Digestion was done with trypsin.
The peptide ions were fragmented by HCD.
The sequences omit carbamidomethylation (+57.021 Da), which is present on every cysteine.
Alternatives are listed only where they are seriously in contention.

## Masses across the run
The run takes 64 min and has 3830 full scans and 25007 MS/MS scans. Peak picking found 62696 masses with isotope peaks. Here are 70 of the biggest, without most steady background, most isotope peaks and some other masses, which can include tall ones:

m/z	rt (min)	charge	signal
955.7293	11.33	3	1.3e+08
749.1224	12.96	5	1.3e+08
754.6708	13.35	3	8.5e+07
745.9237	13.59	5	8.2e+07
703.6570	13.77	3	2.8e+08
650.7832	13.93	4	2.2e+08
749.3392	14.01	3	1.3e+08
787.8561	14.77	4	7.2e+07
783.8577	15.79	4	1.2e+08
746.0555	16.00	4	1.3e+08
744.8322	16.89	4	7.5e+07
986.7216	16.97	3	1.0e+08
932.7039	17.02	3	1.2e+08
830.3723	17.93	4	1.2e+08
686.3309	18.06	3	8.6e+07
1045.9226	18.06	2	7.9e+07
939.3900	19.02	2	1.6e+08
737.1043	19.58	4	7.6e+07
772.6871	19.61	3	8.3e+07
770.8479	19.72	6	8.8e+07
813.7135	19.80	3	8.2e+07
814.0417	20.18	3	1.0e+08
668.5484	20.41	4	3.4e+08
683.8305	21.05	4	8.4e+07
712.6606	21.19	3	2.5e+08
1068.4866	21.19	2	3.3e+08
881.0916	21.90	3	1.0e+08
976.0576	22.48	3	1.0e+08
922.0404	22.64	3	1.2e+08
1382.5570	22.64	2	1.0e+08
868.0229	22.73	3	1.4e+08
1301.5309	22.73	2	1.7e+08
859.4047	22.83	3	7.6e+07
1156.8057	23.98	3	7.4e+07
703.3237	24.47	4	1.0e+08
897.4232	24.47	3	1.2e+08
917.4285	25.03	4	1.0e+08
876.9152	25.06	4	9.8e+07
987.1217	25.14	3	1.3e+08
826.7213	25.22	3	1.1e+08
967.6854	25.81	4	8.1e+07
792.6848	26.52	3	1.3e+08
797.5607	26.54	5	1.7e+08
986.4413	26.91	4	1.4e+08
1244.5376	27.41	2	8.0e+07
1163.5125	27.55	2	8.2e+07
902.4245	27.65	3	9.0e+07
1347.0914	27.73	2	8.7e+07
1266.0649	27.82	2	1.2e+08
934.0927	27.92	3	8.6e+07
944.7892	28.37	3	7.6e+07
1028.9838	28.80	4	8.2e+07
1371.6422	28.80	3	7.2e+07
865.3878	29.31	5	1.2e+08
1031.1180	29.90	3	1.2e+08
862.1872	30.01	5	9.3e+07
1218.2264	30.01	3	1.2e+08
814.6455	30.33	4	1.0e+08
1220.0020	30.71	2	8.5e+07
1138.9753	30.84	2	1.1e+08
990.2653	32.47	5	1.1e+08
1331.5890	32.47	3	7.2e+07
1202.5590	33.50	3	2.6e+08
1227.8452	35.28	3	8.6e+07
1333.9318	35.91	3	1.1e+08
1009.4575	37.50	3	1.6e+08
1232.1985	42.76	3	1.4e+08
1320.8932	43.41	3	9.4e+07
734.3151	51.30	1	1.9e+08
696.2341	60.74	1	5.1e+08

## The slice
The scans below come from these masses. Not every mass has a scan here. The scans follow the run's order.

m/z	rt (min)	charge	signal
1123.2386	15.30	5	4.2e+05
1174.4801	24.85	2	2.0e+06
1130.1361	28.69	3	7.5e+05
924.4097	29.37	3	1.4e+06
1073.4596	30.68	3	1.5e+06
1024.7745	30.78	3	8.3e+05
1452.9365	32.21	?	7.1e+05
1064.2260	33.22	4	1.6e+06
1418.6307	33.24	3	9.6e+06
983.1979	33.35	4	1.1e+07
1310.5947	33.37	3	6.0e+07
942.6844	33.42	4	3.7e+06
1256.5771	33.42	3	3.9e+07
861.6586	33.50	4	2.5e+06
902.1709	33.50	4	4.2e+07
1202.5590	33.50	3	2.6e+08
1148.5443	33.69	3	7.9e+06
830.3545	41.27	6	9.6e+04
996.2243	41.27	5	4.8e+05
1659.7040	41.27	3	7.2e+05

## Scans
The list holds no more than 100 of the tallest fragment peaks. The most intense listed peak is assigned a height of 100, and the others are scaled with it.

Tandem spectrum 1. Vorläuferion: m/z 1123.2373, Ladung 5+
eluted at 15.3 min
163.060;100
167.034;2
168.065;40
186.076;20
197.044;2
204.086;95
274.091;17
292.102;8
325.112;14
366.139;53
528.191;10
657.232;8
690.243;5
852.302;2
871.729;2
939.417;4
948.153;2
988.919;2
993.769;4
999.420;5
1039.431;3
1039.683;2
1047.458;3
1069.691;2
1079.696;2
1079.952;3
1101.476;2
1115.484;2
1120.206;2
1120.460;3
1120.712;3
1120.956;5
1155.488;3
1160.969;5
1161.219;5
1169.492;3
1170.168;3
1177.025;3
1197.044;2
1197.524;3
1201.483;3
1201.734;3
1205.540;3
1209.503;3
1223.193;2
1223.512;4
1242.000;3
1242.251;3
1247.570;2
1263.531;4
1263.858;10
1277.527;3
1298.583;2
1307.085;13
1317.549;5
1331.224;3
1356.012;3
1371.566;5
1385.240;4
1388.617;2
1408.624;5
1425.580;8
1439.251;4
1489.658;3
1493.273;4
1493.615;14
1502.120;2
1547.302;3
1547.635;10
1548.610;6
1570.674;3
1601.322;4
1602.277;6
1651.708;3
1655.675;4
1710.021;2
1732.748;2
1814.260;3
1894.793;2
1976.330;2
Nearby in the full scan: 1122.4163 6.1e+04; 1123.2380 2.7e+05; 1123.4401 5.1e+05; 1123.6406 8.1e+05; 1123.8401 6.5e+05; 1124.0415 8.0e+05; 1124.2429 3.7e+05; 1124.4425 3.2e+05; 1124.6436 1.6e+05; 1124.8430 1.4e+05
Candidate sequences: no reliable match

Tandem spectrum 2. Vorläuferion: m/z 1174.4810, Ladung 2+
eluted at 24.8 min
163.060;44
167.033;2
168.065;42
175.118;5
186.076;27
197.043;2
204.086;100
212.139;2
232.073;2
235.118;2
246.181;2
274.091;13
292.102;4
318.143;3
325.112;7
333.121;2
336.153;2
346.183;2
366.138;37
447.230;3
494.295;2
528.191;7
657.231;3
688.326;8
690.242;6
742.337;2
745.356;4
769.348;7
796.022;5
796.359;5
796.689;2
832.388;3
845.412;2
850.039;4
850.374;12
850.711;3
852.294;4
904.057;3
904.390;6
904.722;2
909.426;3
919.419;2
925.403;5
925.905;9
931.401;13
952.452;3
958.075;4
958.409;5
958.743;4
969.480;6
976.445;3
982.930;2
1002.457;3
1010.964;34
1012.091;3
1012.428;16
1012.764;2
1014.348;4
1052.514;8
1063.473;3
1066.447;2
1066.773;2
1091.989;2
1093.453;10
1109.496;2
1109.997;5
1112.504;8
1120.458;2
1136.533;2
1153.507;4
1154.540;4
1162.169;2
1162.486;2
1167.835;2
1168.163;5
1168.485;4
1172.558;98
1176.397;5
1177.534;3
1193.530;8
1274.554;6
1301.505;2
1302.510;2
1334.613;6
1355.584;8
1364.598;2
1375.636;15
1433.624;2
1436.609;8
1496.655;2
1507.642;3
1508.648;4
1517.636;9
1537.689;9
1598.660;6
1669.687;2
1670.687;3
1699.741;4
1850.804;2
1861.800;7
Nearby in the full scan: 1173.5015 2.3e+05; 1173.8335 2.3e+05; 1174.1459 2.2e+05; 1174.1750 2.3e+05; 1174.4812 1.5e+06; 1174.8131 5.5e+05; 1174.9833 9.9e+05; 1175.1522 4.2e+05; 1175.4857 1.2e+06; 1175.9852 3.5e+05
Candidate sequences:
- STFINMTR plus an N-glycan near 1378 Da; its composition is open [90%]
Fragment assignments: {"ox HexNAc": 204.086, "Y1": 1172.558, "ox HexNAc-2H2O": 168.065, "ox HexHexNAc": 366.138, "ox HexNAc-H2O": 186.076, "Y2": 1375.636, "Y5++": 931.401, "Y4++": 850.374, "Y3": 1537.689, "Y2++": 688.326, "Y3++": 769.348, "ox Hex2HexNAc": 528.191, "Y5": 1861.800, "Y0": 969.480, "y1": 175.118, "Y4": 1699.741, "b3-H2O": 318.143, "b3": 336.153}

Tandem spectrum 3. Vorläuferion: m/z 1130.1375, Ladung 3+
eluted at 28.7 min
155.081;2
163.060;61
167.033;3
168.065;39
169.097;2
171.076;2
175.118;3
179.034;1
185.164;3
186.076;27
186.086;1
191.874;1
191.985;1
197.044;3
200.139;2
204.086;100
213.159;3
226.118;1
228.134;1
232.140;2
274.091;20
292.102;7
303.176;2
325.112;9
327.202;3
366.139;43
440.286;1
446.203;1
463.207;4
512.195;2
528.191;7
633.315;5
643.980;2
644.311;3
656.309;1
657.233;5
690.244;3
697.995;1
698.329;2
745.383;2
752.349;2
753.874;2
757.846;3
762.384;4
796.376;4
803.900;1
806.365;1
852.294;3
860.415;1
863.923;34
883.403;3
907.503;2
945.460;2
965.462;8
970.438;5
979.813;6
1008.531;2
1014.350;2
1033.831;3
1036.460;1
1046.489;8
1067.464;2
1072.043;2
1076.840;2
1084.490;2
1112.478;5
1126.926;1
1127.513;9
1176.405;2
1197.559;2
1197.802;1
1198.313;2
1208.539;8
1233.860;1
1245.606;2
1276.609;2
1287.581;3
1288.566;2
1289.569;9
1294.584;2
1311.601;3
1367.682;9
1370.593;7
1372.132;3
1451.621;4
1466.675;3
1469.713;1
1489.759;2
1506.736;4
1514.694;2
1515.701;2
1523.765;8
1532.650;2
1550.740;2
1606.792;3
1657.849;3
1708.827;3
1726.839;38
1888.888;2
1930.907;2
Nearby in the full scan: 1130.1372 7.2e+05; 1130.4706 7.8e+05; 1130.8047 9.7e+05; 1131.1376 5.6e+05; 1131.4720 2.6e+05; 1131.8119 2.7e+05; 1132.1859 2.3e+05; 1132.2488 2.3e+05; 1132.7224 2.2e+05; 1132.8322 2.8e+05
Candidate sequences:
- LVNLNSSYGLCAGR plus an N-glycan near 1865 Da; its composition is open [90%]
Fragment assignments: {"ox HexNAc": 204.086, "ox HexHexNAc": 366.139, "ox HexNAc-2H2O": 168.065, "Y1": 1726.839, "Y1++": 863.923, "ox HexNAc-H2O": 186.076, "Y4++": 1127.513, "Y0": 1523.765, "Y5++": 1208.539, "Y3++": 1046.489, "Y2++": 965.462, "ox Hex2HexNAc": 528.191, "y6": 633.315, "y9": 970.438, "y4": 463.207, "y7": 796.376, "Y0++": 762.384, "a2": 185.164, "y8": 883.403, "b3": 327.202, "Y2+++ isotope": 644.311, "y12": 1311.601, "y1": 175.118, "b2": 213.159, "Y3+++ isotope": 698.329, "y11": 1197.559, "y3": 303.176, "y10": 1084.490, "Y2+++": 643.980, "y10-NH3": 1067.464, "y2": 232.140, "y12-NH3": 1294.584, "int NL-CO": 200.139, "b4": 440.286, "int NL": 228.134, "Y3+++": 697.995, "y12++": 656.309}

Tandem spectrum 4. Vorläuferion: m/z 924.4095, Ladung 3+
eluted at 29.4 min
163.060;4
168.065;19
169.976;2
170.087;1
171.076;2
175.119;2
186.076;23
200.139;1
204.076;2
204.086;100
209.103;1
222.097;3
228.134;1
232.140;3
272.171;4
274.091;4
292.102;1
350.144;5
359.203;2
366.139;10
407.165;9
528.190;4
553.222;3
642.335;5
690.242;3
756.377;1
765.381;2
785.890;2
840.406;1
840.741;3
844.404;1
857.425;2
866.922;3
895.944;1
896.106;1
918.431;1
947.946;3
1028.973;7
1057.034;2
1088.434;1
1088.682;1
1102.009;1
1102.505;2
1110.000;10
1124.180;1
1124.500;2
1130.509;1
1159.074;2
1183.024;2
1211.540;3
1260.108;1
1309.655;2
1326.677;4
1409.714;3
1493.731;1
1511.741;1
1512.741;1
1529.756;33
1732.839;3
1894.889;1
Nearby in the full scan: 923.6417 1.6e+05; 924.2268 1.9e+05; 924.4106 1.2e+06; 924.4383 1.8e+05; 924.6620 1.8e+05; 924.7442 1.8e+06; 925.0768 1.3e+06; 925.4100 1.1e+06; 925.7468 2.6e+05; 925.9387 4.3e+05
Candidate sequences:
- LENITNPWSPR with an N-glycan of about 1445 Da, composition not settled [90%]
Fragment assignments: {"ox HexNAc": 204.086, "Y1": 1529.756, "ox HexNAc-H2O": 186.076, "ox HexNAc-2H2O": 168.065, "Y5++": 1110.000, "ox HexHexNAc": 366.139, "Y4++": 1028.973, "y5": 642.335, "y2": 272.171, "ox Hex2HexNAc": 528.190, "Y0": 1326.677, "Y2": 1732.839, "Y2++": 866.922, "Y3++": 947.946, "y7": 857.425, "b7-NH3": 765.381, "y1": 175.119, "y3": 359.203, "Y3": 1894.889, "y7-NH3": 840.406, "y6": 756.377, "int NI-CO": 200.139, "int NI": 228.134}

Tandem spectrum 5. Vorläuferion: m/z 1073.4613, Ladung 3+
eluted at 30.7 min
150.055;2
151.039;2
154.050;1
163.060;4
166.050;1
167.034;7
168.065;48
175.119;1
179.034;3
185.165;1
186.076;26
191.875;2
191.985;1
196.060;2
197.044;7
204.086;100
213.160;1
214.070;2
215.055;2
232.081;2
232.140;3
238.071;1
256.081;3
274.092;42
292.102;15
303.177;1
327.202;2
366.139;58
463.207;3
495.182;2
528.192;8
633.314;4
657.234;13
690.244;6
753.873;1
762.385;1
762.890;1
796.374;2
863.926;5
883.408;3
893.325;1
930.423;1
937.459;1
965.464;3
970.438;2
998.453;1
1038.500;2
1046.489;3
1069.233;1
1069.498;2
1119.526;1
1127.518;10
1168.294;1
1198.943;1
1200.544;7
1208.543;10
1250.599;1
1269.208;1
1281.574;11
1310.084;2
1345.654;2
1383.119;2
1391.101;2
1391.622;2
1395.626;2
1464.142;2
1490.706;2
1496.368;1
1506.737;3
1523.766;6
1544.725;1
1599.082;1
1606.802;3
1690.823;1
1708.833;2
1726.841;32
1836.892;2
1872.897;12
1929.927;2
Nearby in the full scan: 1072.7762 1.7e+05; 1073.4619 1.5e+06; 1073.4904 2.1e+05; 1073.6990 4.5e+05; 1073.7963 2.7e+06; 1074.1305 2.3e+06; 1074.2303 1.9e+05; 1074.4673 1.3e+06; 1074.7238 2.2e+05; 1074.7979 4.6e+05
Candidate sequences:
- LVNLN(+1694.60)SSYGLCAGR [90%]
Fragment assignments: {"ox HexNAc": 204.086, "ox HexHexNAc": 366.139, "ox HexNAc-2H2O": 168.065, "ox NeuAc-H2O": 274.092, "Y1": 1726.841, "ox HexNAc-H2O": 186.076, "ox NeuAc": 292.102, "ox HexHexNAcNeuAc": 657.234, "Y1+Fuc": 1872.897, "Y4++": 1127.518, "Y5++": 1208.543, "ox Hex2HexNAc": 528.192, "Y0": 1523.766, "Y1++": 863.926, "y6": 633.314, "Y2++": 965.464, "Y3++": 1046.489, "y8": 883.408, "y2": 232.140, "y4": 463.207, "y9": 970.438, "b3": 327.202, "y7": 796.374, "Y2+Fuc++": 1038.500, "Y2": 1929.927, "y1": 175.119, "y3": 303.177, "a2": 185.165, "b2": 213.160, "Y0++ isotope": 762.890, "Y0++": 762.385}

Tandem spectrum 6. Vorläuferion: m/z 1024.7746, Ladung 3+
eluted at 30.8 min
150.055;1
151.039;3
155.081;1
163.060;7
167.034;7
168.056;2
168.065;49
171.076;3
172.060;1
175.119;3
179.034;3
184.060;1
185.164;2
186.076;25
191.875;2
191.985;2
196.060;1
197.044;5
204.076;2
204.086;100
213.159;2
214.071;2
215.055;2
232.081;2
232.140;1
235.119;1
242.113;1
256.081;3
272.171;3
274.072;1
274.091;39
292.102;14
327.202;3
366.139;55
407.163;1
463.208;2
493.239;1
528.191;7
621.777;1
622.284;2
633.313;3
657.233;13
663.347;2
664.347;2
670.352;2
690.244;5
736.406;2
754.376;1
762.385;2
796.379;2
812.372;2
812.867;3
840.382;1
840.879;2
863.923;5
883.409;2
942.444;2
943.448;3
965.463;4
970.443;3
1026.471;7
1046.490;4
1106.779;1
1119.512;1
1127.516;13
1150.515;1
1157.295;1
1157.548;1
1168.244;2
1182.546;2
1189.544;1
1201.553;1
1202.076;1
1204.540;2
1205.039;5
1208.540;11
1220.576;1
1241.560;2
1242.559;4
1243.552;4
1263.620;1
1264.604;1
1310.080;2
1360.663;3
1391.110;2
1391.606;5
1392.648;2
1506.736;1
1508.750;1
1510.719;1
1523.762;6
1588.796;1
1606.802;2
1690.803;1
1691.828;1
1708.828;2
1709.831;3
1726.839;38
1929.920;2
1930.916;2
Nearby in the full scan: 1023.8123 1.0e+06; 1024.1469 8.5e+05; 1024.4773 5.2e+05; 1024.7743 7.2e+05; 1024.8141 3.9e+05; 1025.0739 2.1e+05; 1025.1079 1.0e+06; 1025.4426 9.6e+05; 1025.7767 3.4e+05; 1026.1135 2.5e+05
Candidate sequences:
- LVNLN(+1548.54)SSYGLCAGR [90%]
Fragment assignments: {"ox HexNAc": 204.086, "ox HexHexNAc": 366.139, "ox HexNAc-2H2O": 168.065, "ox NeuAc-H2O": 274.091, "Y1": 1726.839, "ox HexNAc-H2O": 186.076, "ox NeuAc": 292.102, "ox HexHexNAcNeuAc": 657.233, "Y4++": 1127.516, "Y5++": 1208.540, "ox Hex2HexNAc": 528.191, "Y0": 1523.762, "Y1++": 863.923, "Y3++": 1046.490, "Y2++": 965.463, "y6": 633.313, "b3": 327.202, "y1": 175.119, "y9": 970.443, "y4": 463.208, "Y0++": 762.385, "Y2 isotope": 1930.916, "a2": 185.164, "y8": 883.409, "b2": 213.159, "Y2": 1929.920, "y7": 796.379, "y2": 232.140}

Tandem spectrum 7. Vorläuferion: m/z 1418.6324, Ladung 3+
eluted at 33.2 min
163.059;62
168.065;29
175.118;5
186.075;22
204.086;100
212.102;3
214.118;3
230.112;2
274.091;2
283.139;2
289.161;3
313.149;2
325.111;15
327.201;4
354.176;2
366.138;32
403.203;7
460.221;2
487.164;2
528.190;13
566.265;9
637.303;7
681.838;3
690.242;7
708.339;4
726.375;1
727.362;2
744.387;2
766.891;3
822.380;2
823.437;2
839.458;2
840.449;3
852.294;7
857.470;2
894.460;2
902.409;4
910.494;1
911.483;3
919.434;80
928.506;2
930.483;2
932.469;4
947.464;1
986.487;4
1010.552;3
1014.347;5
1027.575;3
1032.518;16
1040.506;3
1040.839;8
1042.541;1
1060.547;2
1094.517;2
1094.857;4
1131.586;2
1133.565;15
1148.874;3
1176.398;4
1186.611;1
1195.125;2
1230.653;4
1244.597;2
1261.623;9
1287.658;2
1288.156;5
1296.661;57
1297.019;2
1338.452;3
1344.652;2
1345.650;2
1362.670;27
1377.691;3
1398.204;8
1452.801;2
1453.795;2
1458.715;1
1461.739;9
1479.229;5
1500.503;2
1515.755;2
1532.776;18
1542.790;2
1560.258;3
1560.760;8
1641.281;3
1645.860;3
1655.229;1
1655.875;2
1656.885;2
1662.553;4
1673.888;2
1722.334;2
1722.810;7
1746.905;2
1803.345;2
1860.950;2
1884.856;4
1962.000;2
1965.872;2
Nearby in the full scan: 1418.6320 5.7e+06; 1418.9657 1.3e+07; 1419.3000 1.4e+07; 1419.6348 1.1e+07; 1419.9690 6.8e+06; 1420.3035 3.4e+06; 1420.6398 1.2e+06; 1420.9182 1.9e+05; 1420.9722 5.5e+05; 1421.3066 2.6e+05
Candidate sequences:
- VN(+1864.63)LTTNTIAVTQTLPNAAYNNR [90%]
Fragment assignments: {"ox HexNAc": 204.086, "y8": 919.434, "Y1++": 1296.661, "ox HexHexNAc": 366.138, "ox HexNAc-2H2O": 168.065, "y12": 1362.670, "ox HexNAc-H2O": 186.075, "y14": 1532.776, "y9": 1032.518, "y10": 1133.565, "ox Hex2HexNAc": 528.190, "y13": 1461.739, "y4": 566.265, "y11": 1261.623, "Y4++ isotope": 1560.760, "Y2++": 1398.204, "Y4+++ isotope": 1040.839, "y5": 637.303, "y3": 403.203, "y1": 175.118, "Y3++": 1479.229, "Y5+++ isotope": 1094.857, "y6": 708.339, "y8-NH3": 902.409, "Y3+++": 986.487, "Y2+++": 932.469, "b3": 327.201, "y15": 1645.860, "b10": 1027.575, "y2": 289.161, "Y4++": 1560.258, "Y4+++": 1040.506, "y14++": 766.891, "b9-NH3": 911.483, "y12++": 681.838, "b10-NH3": 1010.552, "b8-NH3": 840.449, "b2": 214.118, "int PN": 212.102, "Y5++": 1641.281, "y12-NH3": 1345.650, "y8++": 460.221, "b9": 928.506, "y16": 1746.905, "int TQ": 230.112, "b14-NH3": 1453.795, "y7": 822.380, "b8": 857.470, "y15++": 823.437, "b7-NH3": 727.362, "b8-H2O": 839.458, "int PNA": 283.139, "y17": 1860.950, "y14-NH3": 1515.755, "y18": 1962.000, "b14-H2O": 1452.801, "Y5+++": 1094.517, "y11-NH3": 1244.597, "Y0++": 1195.125, "y12-H2O": 1344.652, "b7": 744.387, "int PNAA": 354.176, "b7-H2O": 726.375, "b9-H2O": 910.494}

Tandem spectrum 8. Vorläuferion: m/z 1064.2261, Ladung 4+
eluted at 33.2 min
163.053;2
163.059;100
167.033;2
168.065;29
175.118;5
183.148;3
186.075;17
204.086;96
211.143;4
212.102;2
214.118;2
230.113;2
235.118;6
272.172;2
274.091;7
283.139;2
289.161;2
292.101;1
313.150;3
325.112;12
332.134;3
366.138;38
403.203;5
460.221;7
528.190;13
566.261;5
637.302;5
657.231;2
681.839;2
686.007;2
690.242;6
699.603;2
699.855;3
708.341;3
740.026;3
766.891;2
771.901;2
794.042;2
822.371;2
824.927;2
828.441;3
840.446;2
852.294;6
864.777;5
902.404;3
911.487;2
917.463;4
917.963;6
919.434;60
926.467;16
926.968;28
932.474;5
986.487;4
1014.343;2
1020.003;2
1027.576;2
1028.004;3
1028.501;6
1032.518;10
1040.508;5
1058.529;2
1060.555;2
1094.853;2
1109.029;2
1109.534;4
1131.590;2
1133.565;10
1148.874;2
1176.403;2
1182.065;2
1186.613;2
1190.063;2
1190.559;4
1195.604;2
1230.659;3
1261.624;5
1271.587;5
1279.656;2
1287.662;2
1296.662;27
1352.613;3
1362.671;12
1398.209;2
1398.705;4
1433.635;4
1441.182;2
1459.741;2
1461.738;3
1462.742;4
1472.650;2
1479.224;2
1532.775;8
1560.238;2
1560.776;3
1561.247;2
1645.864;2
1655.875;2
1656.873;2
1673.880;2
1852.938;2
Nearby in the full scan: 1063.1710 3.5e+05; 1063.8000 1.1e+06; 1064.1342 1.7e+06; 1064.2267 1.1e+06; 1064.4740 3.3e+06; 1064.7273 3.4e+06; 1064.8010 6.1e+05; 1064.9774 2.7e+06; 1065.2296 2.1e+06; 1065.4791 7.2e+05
Candidate sequences:
- VNLTTNTIAVTQTLPNAAYNNR plus an N-glycan near 1865 Da; its composition is open [90%]
Fragment assignments: {"ox HexNAc": 204.086, "y8": 919.434, "ox HexHexNAc": 366.138, "ox HexNAc-2H2O": 168.065, "Y1++": 1296.662, "ox HexNAc-H2O": 186.075, "ox Hex2HexNAc": 528.190, "y12": 1362.671, "y10": 1133.565, "y9": 1032.518, "y14": 1532.775, "y8++": 460.221, "Y1+++": 864.777, "y5": 637.302, "y3": 403.203, "y11": 1261.624, "Y2+++": 932.474, "y4": 566.261, "y1": 175.118, "Y4+++": 1040.508, "Y3+++": 986.487, "y13 isotope": 1462.742, "Y2++ isotope": 1398.705, "int LP": 211.143, "y13": 1461.738, "Y2++++ isotope": 699.855, "y6": 708.341, "int LP-CO": 183.148, "y8-NH3": 902.404, "b10": 1027.576, "int TQ": 230.113, "y2": 289.161, "int PN": 212.102, "Y2++++": 699.603, "y15": 1645.864, "Y2++": 1398.209, "y12++": 681.839, "b9-NH3": 911.487, "Y3++": 1479.224, "y14++": 766.891, "b8-NH3": 840.446, "int PNA": 283.139, "b2": 214.118}

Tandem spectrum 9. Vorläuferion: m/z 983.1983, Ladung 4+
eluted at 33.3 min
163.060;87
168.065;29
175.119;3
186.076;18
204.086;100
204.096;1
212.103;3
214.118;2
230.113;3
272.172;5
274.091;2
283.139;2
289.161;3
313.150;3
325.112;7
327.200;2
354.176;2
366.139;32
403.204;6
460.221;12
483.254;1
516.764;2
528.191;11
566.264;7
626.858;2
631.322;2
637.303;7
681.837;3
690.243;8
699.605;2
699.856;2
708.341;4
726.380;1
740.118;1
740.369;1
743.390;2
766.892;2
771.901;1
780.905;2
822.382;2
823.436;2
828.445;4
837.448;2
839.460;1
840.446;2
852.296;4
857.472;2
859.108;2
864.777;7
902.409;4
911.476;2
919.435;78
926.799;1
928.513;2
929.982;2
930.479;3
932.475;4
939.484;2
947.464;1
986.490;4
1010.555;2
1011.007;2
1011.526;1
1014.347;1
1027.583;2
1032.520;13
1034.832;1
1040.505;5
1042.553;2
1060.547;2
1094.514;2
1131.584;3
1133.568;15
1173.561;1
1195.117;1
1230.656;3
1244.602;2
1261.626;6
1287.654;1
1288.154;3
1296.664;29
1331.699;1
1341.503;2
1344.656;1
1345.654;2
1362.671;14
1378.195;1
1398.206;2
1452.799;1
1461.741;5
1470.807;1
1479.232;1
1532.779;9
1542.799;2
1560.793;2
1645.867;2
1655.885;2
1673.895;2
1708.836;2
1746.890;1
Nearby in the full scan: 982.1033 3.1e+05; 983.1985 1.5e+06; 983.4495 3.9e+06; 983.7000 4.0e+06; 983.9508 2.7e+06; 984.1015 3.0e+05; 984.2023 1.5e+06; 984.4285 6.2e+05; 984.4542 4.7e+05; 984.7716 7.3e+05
Candidate sequences:
- VN(+1540.53)LTTNTIAVTQTLPNAAYNNR [90%]
Fragment assignments: {"ox HexNAc": 204.086, "y8": 919.435, "ox HexHexNAc": 366.139, "Y1++": 1296.664, "ox HexNAc-2H2O": 168.065, "ox HexNAc-H2O": 186.076, "y10": 1133.568, "y12": 1362.671, "y9": 1032.520, "y8++": 460.221, "ox Hex2HexNAc": 528.191, "y14": 1532.779, "y4": 566.264, "Y1+++": 864.777, "y5": 637.303, "y11": 1261.626, "y3": 403.204, "y13": 1461.741, "Y4+++": 1040.505, "Y2+++": 932.475, "Y3+++": 986.490, "y8-NH3": 902.409, "y6": 708.341, "int PN": 212.103, "int TQ": 230.113, "y12++": 681.837, "y2": 289.161, "y1": 175.119, "y15++": 823.436, "b8-NH3": 840.446, "b9": 928.513, "b3": 327.200, "y7": 822.382, "b10": 1027.583, "y14++": 766.892, "y9++": 516.764, "b9-NH3": 911.476, "y15": 1645.867, "b10-NH3": 1010.555, "b2": 214.118, "Y2++++": 699.605, "Y2++": 1398.206, "b8": 857.472, "Y2++++ isotope": 699.856, "y11++": 631.322, "int PNA": 283.139, "y12-NH3": 1345.654, "y11-NH3": 1244.602, "Y5+++": 1094.514, "int PNAA": 354.176, "b8-H2O": 839.460, "Y3++": 1479.232, "b7-H2O": 726.380, "b14-H2O": 1452.799, "y12-H2O": 1344.656, "Y3++++ isotope": 740.369, "Y3++++": 740.118, "Y0++": 1195.117, "b14": 1470.807}

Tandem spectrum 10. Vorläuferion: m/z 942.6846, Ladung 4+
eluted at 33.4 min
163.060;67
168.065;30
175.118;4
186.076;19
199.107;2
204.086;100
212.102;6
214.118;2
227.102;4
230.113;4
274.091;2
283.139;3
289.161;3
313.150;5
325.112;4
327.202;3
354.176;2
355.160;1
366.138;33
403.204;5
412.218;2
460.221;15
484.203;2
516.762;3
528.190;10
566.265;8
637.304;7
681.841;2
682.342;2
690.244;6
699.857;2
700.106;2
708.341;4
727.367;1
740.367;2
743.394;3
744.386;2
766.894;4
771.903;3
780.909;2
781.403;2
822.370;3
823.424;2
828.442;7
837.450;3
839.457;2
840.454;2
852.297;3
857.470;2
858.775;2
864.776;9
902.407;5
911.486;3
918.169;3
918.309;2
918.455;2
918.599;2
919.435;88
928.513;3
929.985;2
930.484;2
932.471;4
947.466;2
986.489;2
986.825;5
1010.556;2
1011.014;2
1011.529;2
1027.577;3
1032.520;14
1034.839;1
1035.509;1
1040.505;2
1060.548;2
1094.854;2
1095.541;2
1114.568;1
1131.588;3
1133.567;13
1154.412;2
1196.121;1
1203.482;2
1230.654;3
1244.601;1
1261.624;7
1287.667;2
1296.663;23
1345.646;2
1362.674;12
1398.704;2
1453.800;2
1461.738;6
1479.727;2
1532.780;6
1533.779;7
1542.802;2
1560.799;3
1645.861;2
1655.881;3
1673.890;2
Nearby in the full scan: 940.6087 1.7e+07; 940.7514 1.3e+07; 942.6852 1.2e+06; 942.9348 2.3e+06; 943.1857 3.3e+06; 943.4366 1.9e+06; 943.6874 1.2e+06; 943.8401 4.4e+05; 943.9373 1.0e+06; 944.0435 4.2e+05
Candidate sequences:
- VN(+1378.48)LTTNTIAVTQTLPNAAYNNR [90%]
Fragment assignments: {"ox HexNAc": 204.086, "y8": 919.435, "ox HexHexNAc": 366.138, "ox HexNAc-2H2O": 168.065, "Y1++": 1296.663, "ox HexNAc-H2O": 186.076, "y8++": 460.221, "y9": 1032.520, "y10": 1133.567, "y12": 1362.674, "ox Hex2HexNAc": 528.190, "Y1+++": 864.776, "y4": 566.265, "y14 isotope": 1533.779, "y11": 1261.624, "y5": 637.304, "y14": 1532.780, "int PN": 212.102, "y13": 1461.738, "y3": 403.204, "Y3+++ isotope": 986.825, "y8-NH3": 902.407, "int TQ": 230.113, "y1": 175.118, "y6": 708.341, "Y2+++": 932.471, "y14++": 766.894, "int PNA": 283.139, "b3": 327.202, "y2": 289.161, "b9": 928.513, "b10": 1027.577, "y9++": 516.762, "b9-NH3": 911.486, "b10-NH3": 1010.556, "b8": 857.470, "b2": 214.118, "y12++ isotope": 682.342, "y12++": 681.841, "y15": 1645.861, "Y4+++": 1040.505, "int PNAA": 354.176, "b7": 744.386, "b8-H2O": 839.457, "Y3+++": 986.489, "y12-NH3": 1345.646, "b7-NH3": 727.367, "y11-NH3": 1244.601}

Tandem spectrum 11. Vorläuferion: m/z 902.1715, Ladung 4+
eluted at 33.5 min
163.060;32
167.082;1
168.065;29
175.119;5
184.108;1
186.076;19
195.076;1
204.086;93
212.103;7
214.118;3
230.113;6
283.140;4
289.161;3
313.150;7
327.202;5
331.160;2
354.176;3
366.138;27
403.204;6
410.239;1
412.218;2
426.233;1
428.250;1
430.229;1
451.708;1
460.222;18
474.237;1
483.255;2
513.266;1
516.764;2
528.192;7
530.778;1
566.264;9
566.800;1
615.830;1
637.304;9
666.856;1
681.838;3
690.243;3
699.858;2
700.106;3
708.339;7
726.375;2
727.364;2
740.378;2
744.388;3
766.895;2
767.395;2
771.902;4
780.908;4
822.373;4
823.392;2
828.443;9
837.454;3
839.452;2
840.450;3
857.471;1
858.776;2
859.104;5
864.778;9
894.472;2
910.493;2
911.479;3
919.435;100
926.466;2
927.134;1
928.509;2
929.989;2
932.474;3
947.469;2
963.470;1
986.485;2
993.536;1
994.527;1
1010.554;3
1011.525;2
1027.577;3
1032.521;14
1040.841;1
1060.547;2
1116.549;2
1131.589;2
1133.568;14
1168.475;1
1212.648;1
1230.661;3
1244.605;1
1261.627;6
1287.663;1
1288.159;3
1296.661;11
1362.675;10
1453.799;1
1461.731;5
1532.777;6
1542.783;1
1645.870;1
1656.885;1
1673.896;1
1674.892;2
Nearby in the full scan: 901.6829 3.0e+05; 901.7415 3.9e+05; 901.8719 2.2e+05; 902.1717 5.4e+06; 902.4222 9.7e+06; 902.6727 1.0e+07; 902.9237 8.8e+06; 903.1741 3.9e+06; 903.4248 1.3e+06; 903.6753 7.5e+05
Candidate sequences:
- VN(+1216.42)LTTNTIAVTQTLPNAAYNNR [90%]
Fragment assignments: {"y8": 919.435, "ox HexNAc": 204.086, "ox HexNAc-2H2O": 168.065, "ox HexHexNAc": 366.138, "ox HexNAc-H2O": 186.076, "y8++": 460.222, "y10": 1133.568, "y9": 1032.521, "Y1++": 1296.661, "y12": 1362.675, "Y1+++": 864.778, "y4": 566.264, "y5": 637.304, "int TQT-H2O": 313.150, "int PN": 212.103, "y6": 708.339, "ox Hex2HexNAc": 528.192, "y11": 1261.627, "y14": 1532.777, "y3": 403.204, "int TQ": 230.113, "y13": 1461.731, "b3": 327.202, "y1": 175.119, "int PNA": 283.140, "b8-NH3": 840.450, "b10": 1027.577, "Y2+++": 932.474, "b7": 744.388, "y12++": 681.838, "b2": 214.118, "int PNAA": 354.176, "b9-NH3": 911.479, "y2": 289.161, "b10-NH3": 1010.554, "y9++": 516.764, "y14++ isotope": 767.395, "b9": 928.509, "b7-NH3": 727.364, "b7-H2O": 726.375, "y10-NH3": 1116.549, "b9-H2O": 910.493, "int TQT": 331.160, "y14++": 766.895, "Y3+++": 986.485, "int PN-CO": 184.108, "b4": 428.250, "b14-NH3": 1453.799, "int TLPN": 426.233, "y8-NH3++": 451.708, "b4-H2O": 410.239, "int NLTT": 430.229, "b8": 857.471, "y11-NH3": 1244.605, "y15": 1645.870}

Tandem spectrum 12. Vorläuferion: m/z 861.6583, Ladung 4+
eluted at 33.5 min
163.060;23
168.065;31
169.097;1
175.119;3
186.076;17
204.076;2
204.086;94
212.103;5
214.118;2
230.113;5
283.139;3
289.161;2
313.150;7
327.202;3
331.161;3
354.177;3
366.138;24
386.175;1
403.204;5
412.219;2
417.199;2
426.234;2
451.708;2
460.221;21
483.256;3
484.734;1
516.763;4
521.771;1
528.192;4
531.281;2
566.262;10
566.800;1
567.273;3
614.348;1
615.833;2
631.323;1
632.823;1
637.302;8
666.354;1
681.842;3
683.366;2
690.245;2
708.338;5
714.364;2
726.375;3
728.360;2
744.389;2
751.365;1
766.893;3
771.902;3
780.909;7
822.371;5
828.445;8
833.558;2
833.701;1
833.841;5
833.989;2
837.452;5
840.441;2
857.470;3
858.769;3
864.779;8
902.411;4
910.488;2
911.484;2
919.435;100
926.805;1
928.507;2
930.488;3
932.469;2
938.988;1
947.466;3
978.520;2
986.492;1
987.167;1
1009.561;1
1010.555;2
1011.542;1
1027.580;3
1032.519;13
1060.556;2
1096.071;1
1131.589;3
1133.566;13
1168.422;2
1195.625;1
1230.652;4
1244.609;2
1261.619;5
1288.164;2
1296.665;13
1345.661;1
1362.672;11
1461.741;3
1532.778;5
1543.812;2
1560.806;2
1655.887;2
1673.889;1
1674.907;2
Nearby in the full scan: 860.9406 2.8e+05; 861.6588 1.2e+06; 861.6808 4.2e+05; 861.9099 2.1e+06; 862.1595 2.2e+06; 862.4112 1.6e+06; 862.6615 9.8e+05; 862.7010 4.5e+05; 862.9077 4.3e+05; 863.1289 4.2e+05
Candidate sequences:
- VN(+1054.37)LTTNTIAVTQTLPNAAYNNR [90%]
Fragment assignments: {"y8": 919.435, "ox HexNAc": 204.086, "ox HexNAc-2H2O": 168.065, "ox HexHexNAc": 366.138, "y8++": 460.221, "ox HexNAc-H2O": 186.076, "Y1++": 1296.665, "y9": 1032.519, "y10": 1133.566, "y12": 1362.672, "y4": 566.262, "Y1+++": 864.779, "y5": 637.302, "int TQT-H2O": 313.150, "y11": 1261.619, "y14": 1532.778, "int PN": 212.103, "int TQ": 230.113, "y6": 708.338, "y3": 403.204, "y8-NH3": 902.411, "ox Hex2HexNAc": 528.192, "y9++": 516.763, "y1": 175.119, "y13": 1461.741, "int PNA": 283.139, "y14++": 766.893, "y12++": 681.842, "b10": 1027.580, "b3": 327.202, "int PNAA": 354.177, "int TQT": 331.161, "b7-H2O": 726.375, "b8": 857.470, "b7": 744.389, "y2": 289.161, "b9": 928.507, "b2": 214.118, "b9-NH3": 911.484, "b8-NH3": 840.441, "Y2+++": 932.469, "b10-NH3": 1010.555, "y8-NH3++": 451.708, "y11-NH3": 1244.609, "int TLPN": 426.234, "b9-H2O": 910.488, "Y3+++": 986.492, "b10-H2O": 1009.561, "y3-NH3": 386.175}

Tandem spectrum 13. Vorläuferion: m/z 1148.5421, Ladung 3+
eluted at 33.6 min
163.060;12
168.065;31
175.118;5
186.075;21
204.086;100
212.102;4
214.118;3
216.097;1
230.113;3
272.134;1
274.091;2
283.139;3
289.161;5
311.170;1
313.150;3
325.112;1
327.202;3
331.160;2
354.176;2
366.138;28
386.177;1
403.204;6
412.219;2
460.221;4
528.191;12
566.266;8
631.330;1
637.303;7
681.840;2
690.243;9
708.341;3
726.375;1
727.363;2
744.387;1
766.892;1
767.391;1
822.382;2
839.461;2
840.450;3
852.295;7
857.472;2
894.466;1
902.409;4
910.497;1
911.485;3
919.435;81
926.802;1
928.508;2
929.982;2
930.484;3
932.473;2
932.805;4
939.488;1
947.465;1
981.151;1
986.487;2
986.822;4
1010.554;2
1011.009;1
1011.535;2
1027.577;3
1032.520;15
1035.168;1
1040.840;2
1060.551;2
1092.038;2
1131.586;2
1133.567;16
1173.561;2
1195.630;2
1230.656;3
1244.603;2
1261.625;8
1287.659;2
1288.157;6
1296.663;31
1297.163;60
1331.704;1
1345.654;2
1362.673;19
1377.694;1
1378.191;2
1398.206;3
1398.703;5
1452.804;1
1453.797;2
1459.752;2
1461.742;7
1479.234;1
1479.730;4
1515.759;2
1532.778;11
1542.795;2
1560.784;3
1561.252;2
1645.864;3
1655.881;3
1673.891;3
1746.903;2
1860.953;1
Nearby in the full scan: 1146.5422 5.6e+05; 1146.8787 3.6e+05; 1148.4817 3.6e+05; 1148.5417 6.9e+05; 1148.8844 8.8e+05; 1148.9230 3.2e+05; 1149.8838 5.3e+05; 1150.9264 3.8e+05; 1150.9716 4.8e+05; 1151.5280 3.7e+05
Candidate sequences:
- VN(+1054.37)LTTNTIAVTQTLPNAAYNNR [90%]
Fragment assignments: {"ox HexNAc": 204.086, "y8": 919.435, "Y1++ isotope": 1297.163, "Y1++": 1296.663, "ox HexNAc-2H2O": 168.065, "ox HexHexNAc": 366.138, "ox HexNAc-H2O": 186.075, "y12": 1362.673, "y10": 1133.567, "y9": 1032.520, "ox Hex2HexNAc": 528.191, "y14": 1532.778, "y4": 566.266, "y11": 1261.625, "y13": 1461.742, "y5": 637.303, "y3": 403.204, "Y2++ isotope": 1398.703, "y1": 175.118, "y2": 289.161, "y8-NH3": 902.409, "Y2+++ isotope": 932.805, "Y3+++ isotope": 986.822, "y8++": 460.221, "int PN": 212.102, "Y3++ isotope": 1479.730, "y6": 708.341, "int TQT-H2O": 313.150, "int PNA": 283.139, "b3": 327.202, "b2": 214.118, "b10": 1027.577, "int TQ": 230.113, "b9-NH3": 911.485, "y15": 1645.864, "b8-NH3": 840.450, "Y2++": 1398.206, "int PNAA": 354.176, "b10-NH3": 1010.554, "b9": 928.508, "y12-NH3": 1345.654, "y7": 822.382, "Y2+++": 932.473, "y12++": 681.840, "b8": 857.472, "Y3+++": 986.487, "y14-NH3": 1515.759, "b14-NH3": 1453.797, "y16": 1746.903, "b7-NH3": 727.363, "b8-H2O": 839.461, "int TQT": 331.160, "y11-NH3": 1244.603, "y14++ isotope": 767.391, "y2-NH3": 272.134, "b14-H2O": 1452.804, "y17": 1860.953, "b7-H2O": 726.375, "b7": 744.387, "y3-NH3": 386.177, "y14++": 766.892, "Y3++": 1479.234, "b9-H2O": 910.497, "int TN": 216.097}

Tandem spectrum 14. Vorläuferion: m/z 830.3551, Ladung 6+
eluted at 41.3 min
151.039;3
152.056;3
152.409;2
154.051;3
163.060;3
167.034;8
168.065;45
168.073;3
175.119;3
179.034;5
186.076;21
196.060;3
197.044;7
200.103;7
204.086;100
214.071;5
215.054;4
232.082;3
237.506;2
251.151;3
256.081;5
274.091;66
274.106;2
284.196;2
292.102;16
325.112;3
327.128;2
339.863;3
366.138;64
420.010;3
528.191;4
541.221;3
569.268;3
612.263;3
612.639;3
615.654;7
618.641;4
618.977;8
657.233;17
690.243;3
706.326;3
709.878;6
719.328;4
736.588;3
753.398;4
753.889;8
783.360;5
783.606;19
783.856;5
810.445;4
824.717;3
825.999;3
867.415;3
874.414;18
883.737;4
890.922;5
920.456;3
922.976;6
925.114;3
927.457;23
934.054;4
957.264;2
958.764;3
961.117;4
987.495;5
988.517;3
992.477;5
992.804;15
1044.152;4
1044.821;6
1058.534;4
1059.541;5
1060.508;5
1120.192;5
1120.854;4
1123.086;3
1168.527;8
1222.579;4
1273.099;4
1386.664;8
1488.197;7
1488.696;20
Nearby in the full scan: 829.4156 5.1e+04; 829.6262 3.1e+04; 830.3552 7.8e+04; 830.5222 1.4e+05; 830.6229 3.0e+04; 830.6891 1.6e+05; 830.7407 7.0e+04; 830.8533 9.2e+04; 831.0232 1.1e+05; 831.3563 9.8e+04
Candidate sequences:
- N(+2204.77)ISDGFDGIPDNVDAALALPAHSYSGR [90%]
Fragment assignments: {"ox HexNAc": 204.086, "ox NeuAc-H2O": 274.091, "ox HexHexNAc": 366.138, "ox HexNAc-2H2O": 168.065, "y18++": 927.457, "ox HexNAc-H2O": 186.076, "Y1++ isotope": 1488.696, "y8": 874.414, "ox HexHexNAcNeuAc": 657.233, "ox NeuAc": 292.102, "Y1+++ isotope": 992.804, "y18+++ isotope": 618.977, "Y0++": 1386.664, "Y1++": 1488.197, "Y1+++": 992.477, "y9": 987.495, "y10 isotope": 1059.541, "y18+++": 618.641, "ox Hex2HexNAc": 528.191, "y25++": 1273.099, "y10": 1058.534, "y5": 569.268, "y1": 175.119, "int PDNVD": 541.221, "int PDNVDA": 612.263, "y6": 706.326, "int PDN": 327.128}

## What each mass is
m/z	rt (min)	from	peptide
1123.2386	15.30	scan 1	unlabelled
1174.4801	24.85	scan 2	STFINMTR carrying about 1378 Da of N-glycan of unsettled composition
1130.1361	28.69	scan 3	LVNLNSSYGLCAGR plus an N-glycan near 1865 Da; its composition is open
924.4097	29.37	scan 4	LENITNPWSPR plus an N-glycan near 1445 Da; its composition is open
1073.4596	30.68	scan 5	LVNLN(+1694.60)SSYGLCAGR
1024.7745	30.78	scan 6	LVNLN(+1548.54)SSYGLCAGR
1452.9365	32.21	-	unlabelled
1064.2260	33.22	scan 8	VNLTTNTIAVTQTLPNAAYNNR, glycosylated (about 1865 Da of glycan, composition uncertain)
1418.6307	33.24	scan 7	VN(+1864.63)LTTNTIAVTQTLPNAAYNNR
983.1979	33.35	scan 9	VN(+1540.53)LTTNTIAVTQTLPNAAYNNR
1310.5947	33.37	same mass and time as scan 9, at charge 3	VN(+1540.53)LTTNTIAVTQTLPNAAYNNR
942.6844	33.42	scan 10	VN(+1378.48)LTTNTIAVTQTLPNAAYNNR
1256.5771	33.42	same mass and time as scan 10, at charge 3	VN(+1378.48)LTTNTIAVTQTLPNAAYNNR
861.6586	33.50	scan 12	VN(+1054.37)LTTNTIAVTQTLPNAAYNNR
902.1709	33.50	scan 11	VN(+1216.42)LTTNTIAVTQTLPNAAYNNR
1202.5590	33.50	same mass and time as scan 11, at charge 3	VN(+1216.42)LTTNTIAVTQTLPNAAYNNR
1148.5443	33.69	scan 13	VN(+1054.37)LTTNTIAVTQTLPNAAYNNR
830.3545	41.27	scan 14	N(+2204.77)ISDGFDGIPDNVDAALALPAHSYSGR
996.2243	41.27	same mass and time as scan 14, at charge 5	N(+2204.77)ISDGFDGIPDNVDAALALPAHSYSGR
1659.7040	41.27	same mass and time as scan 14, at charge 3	N(+2204.77)ISDGFDGIPDNVDAALALPAHSYSGR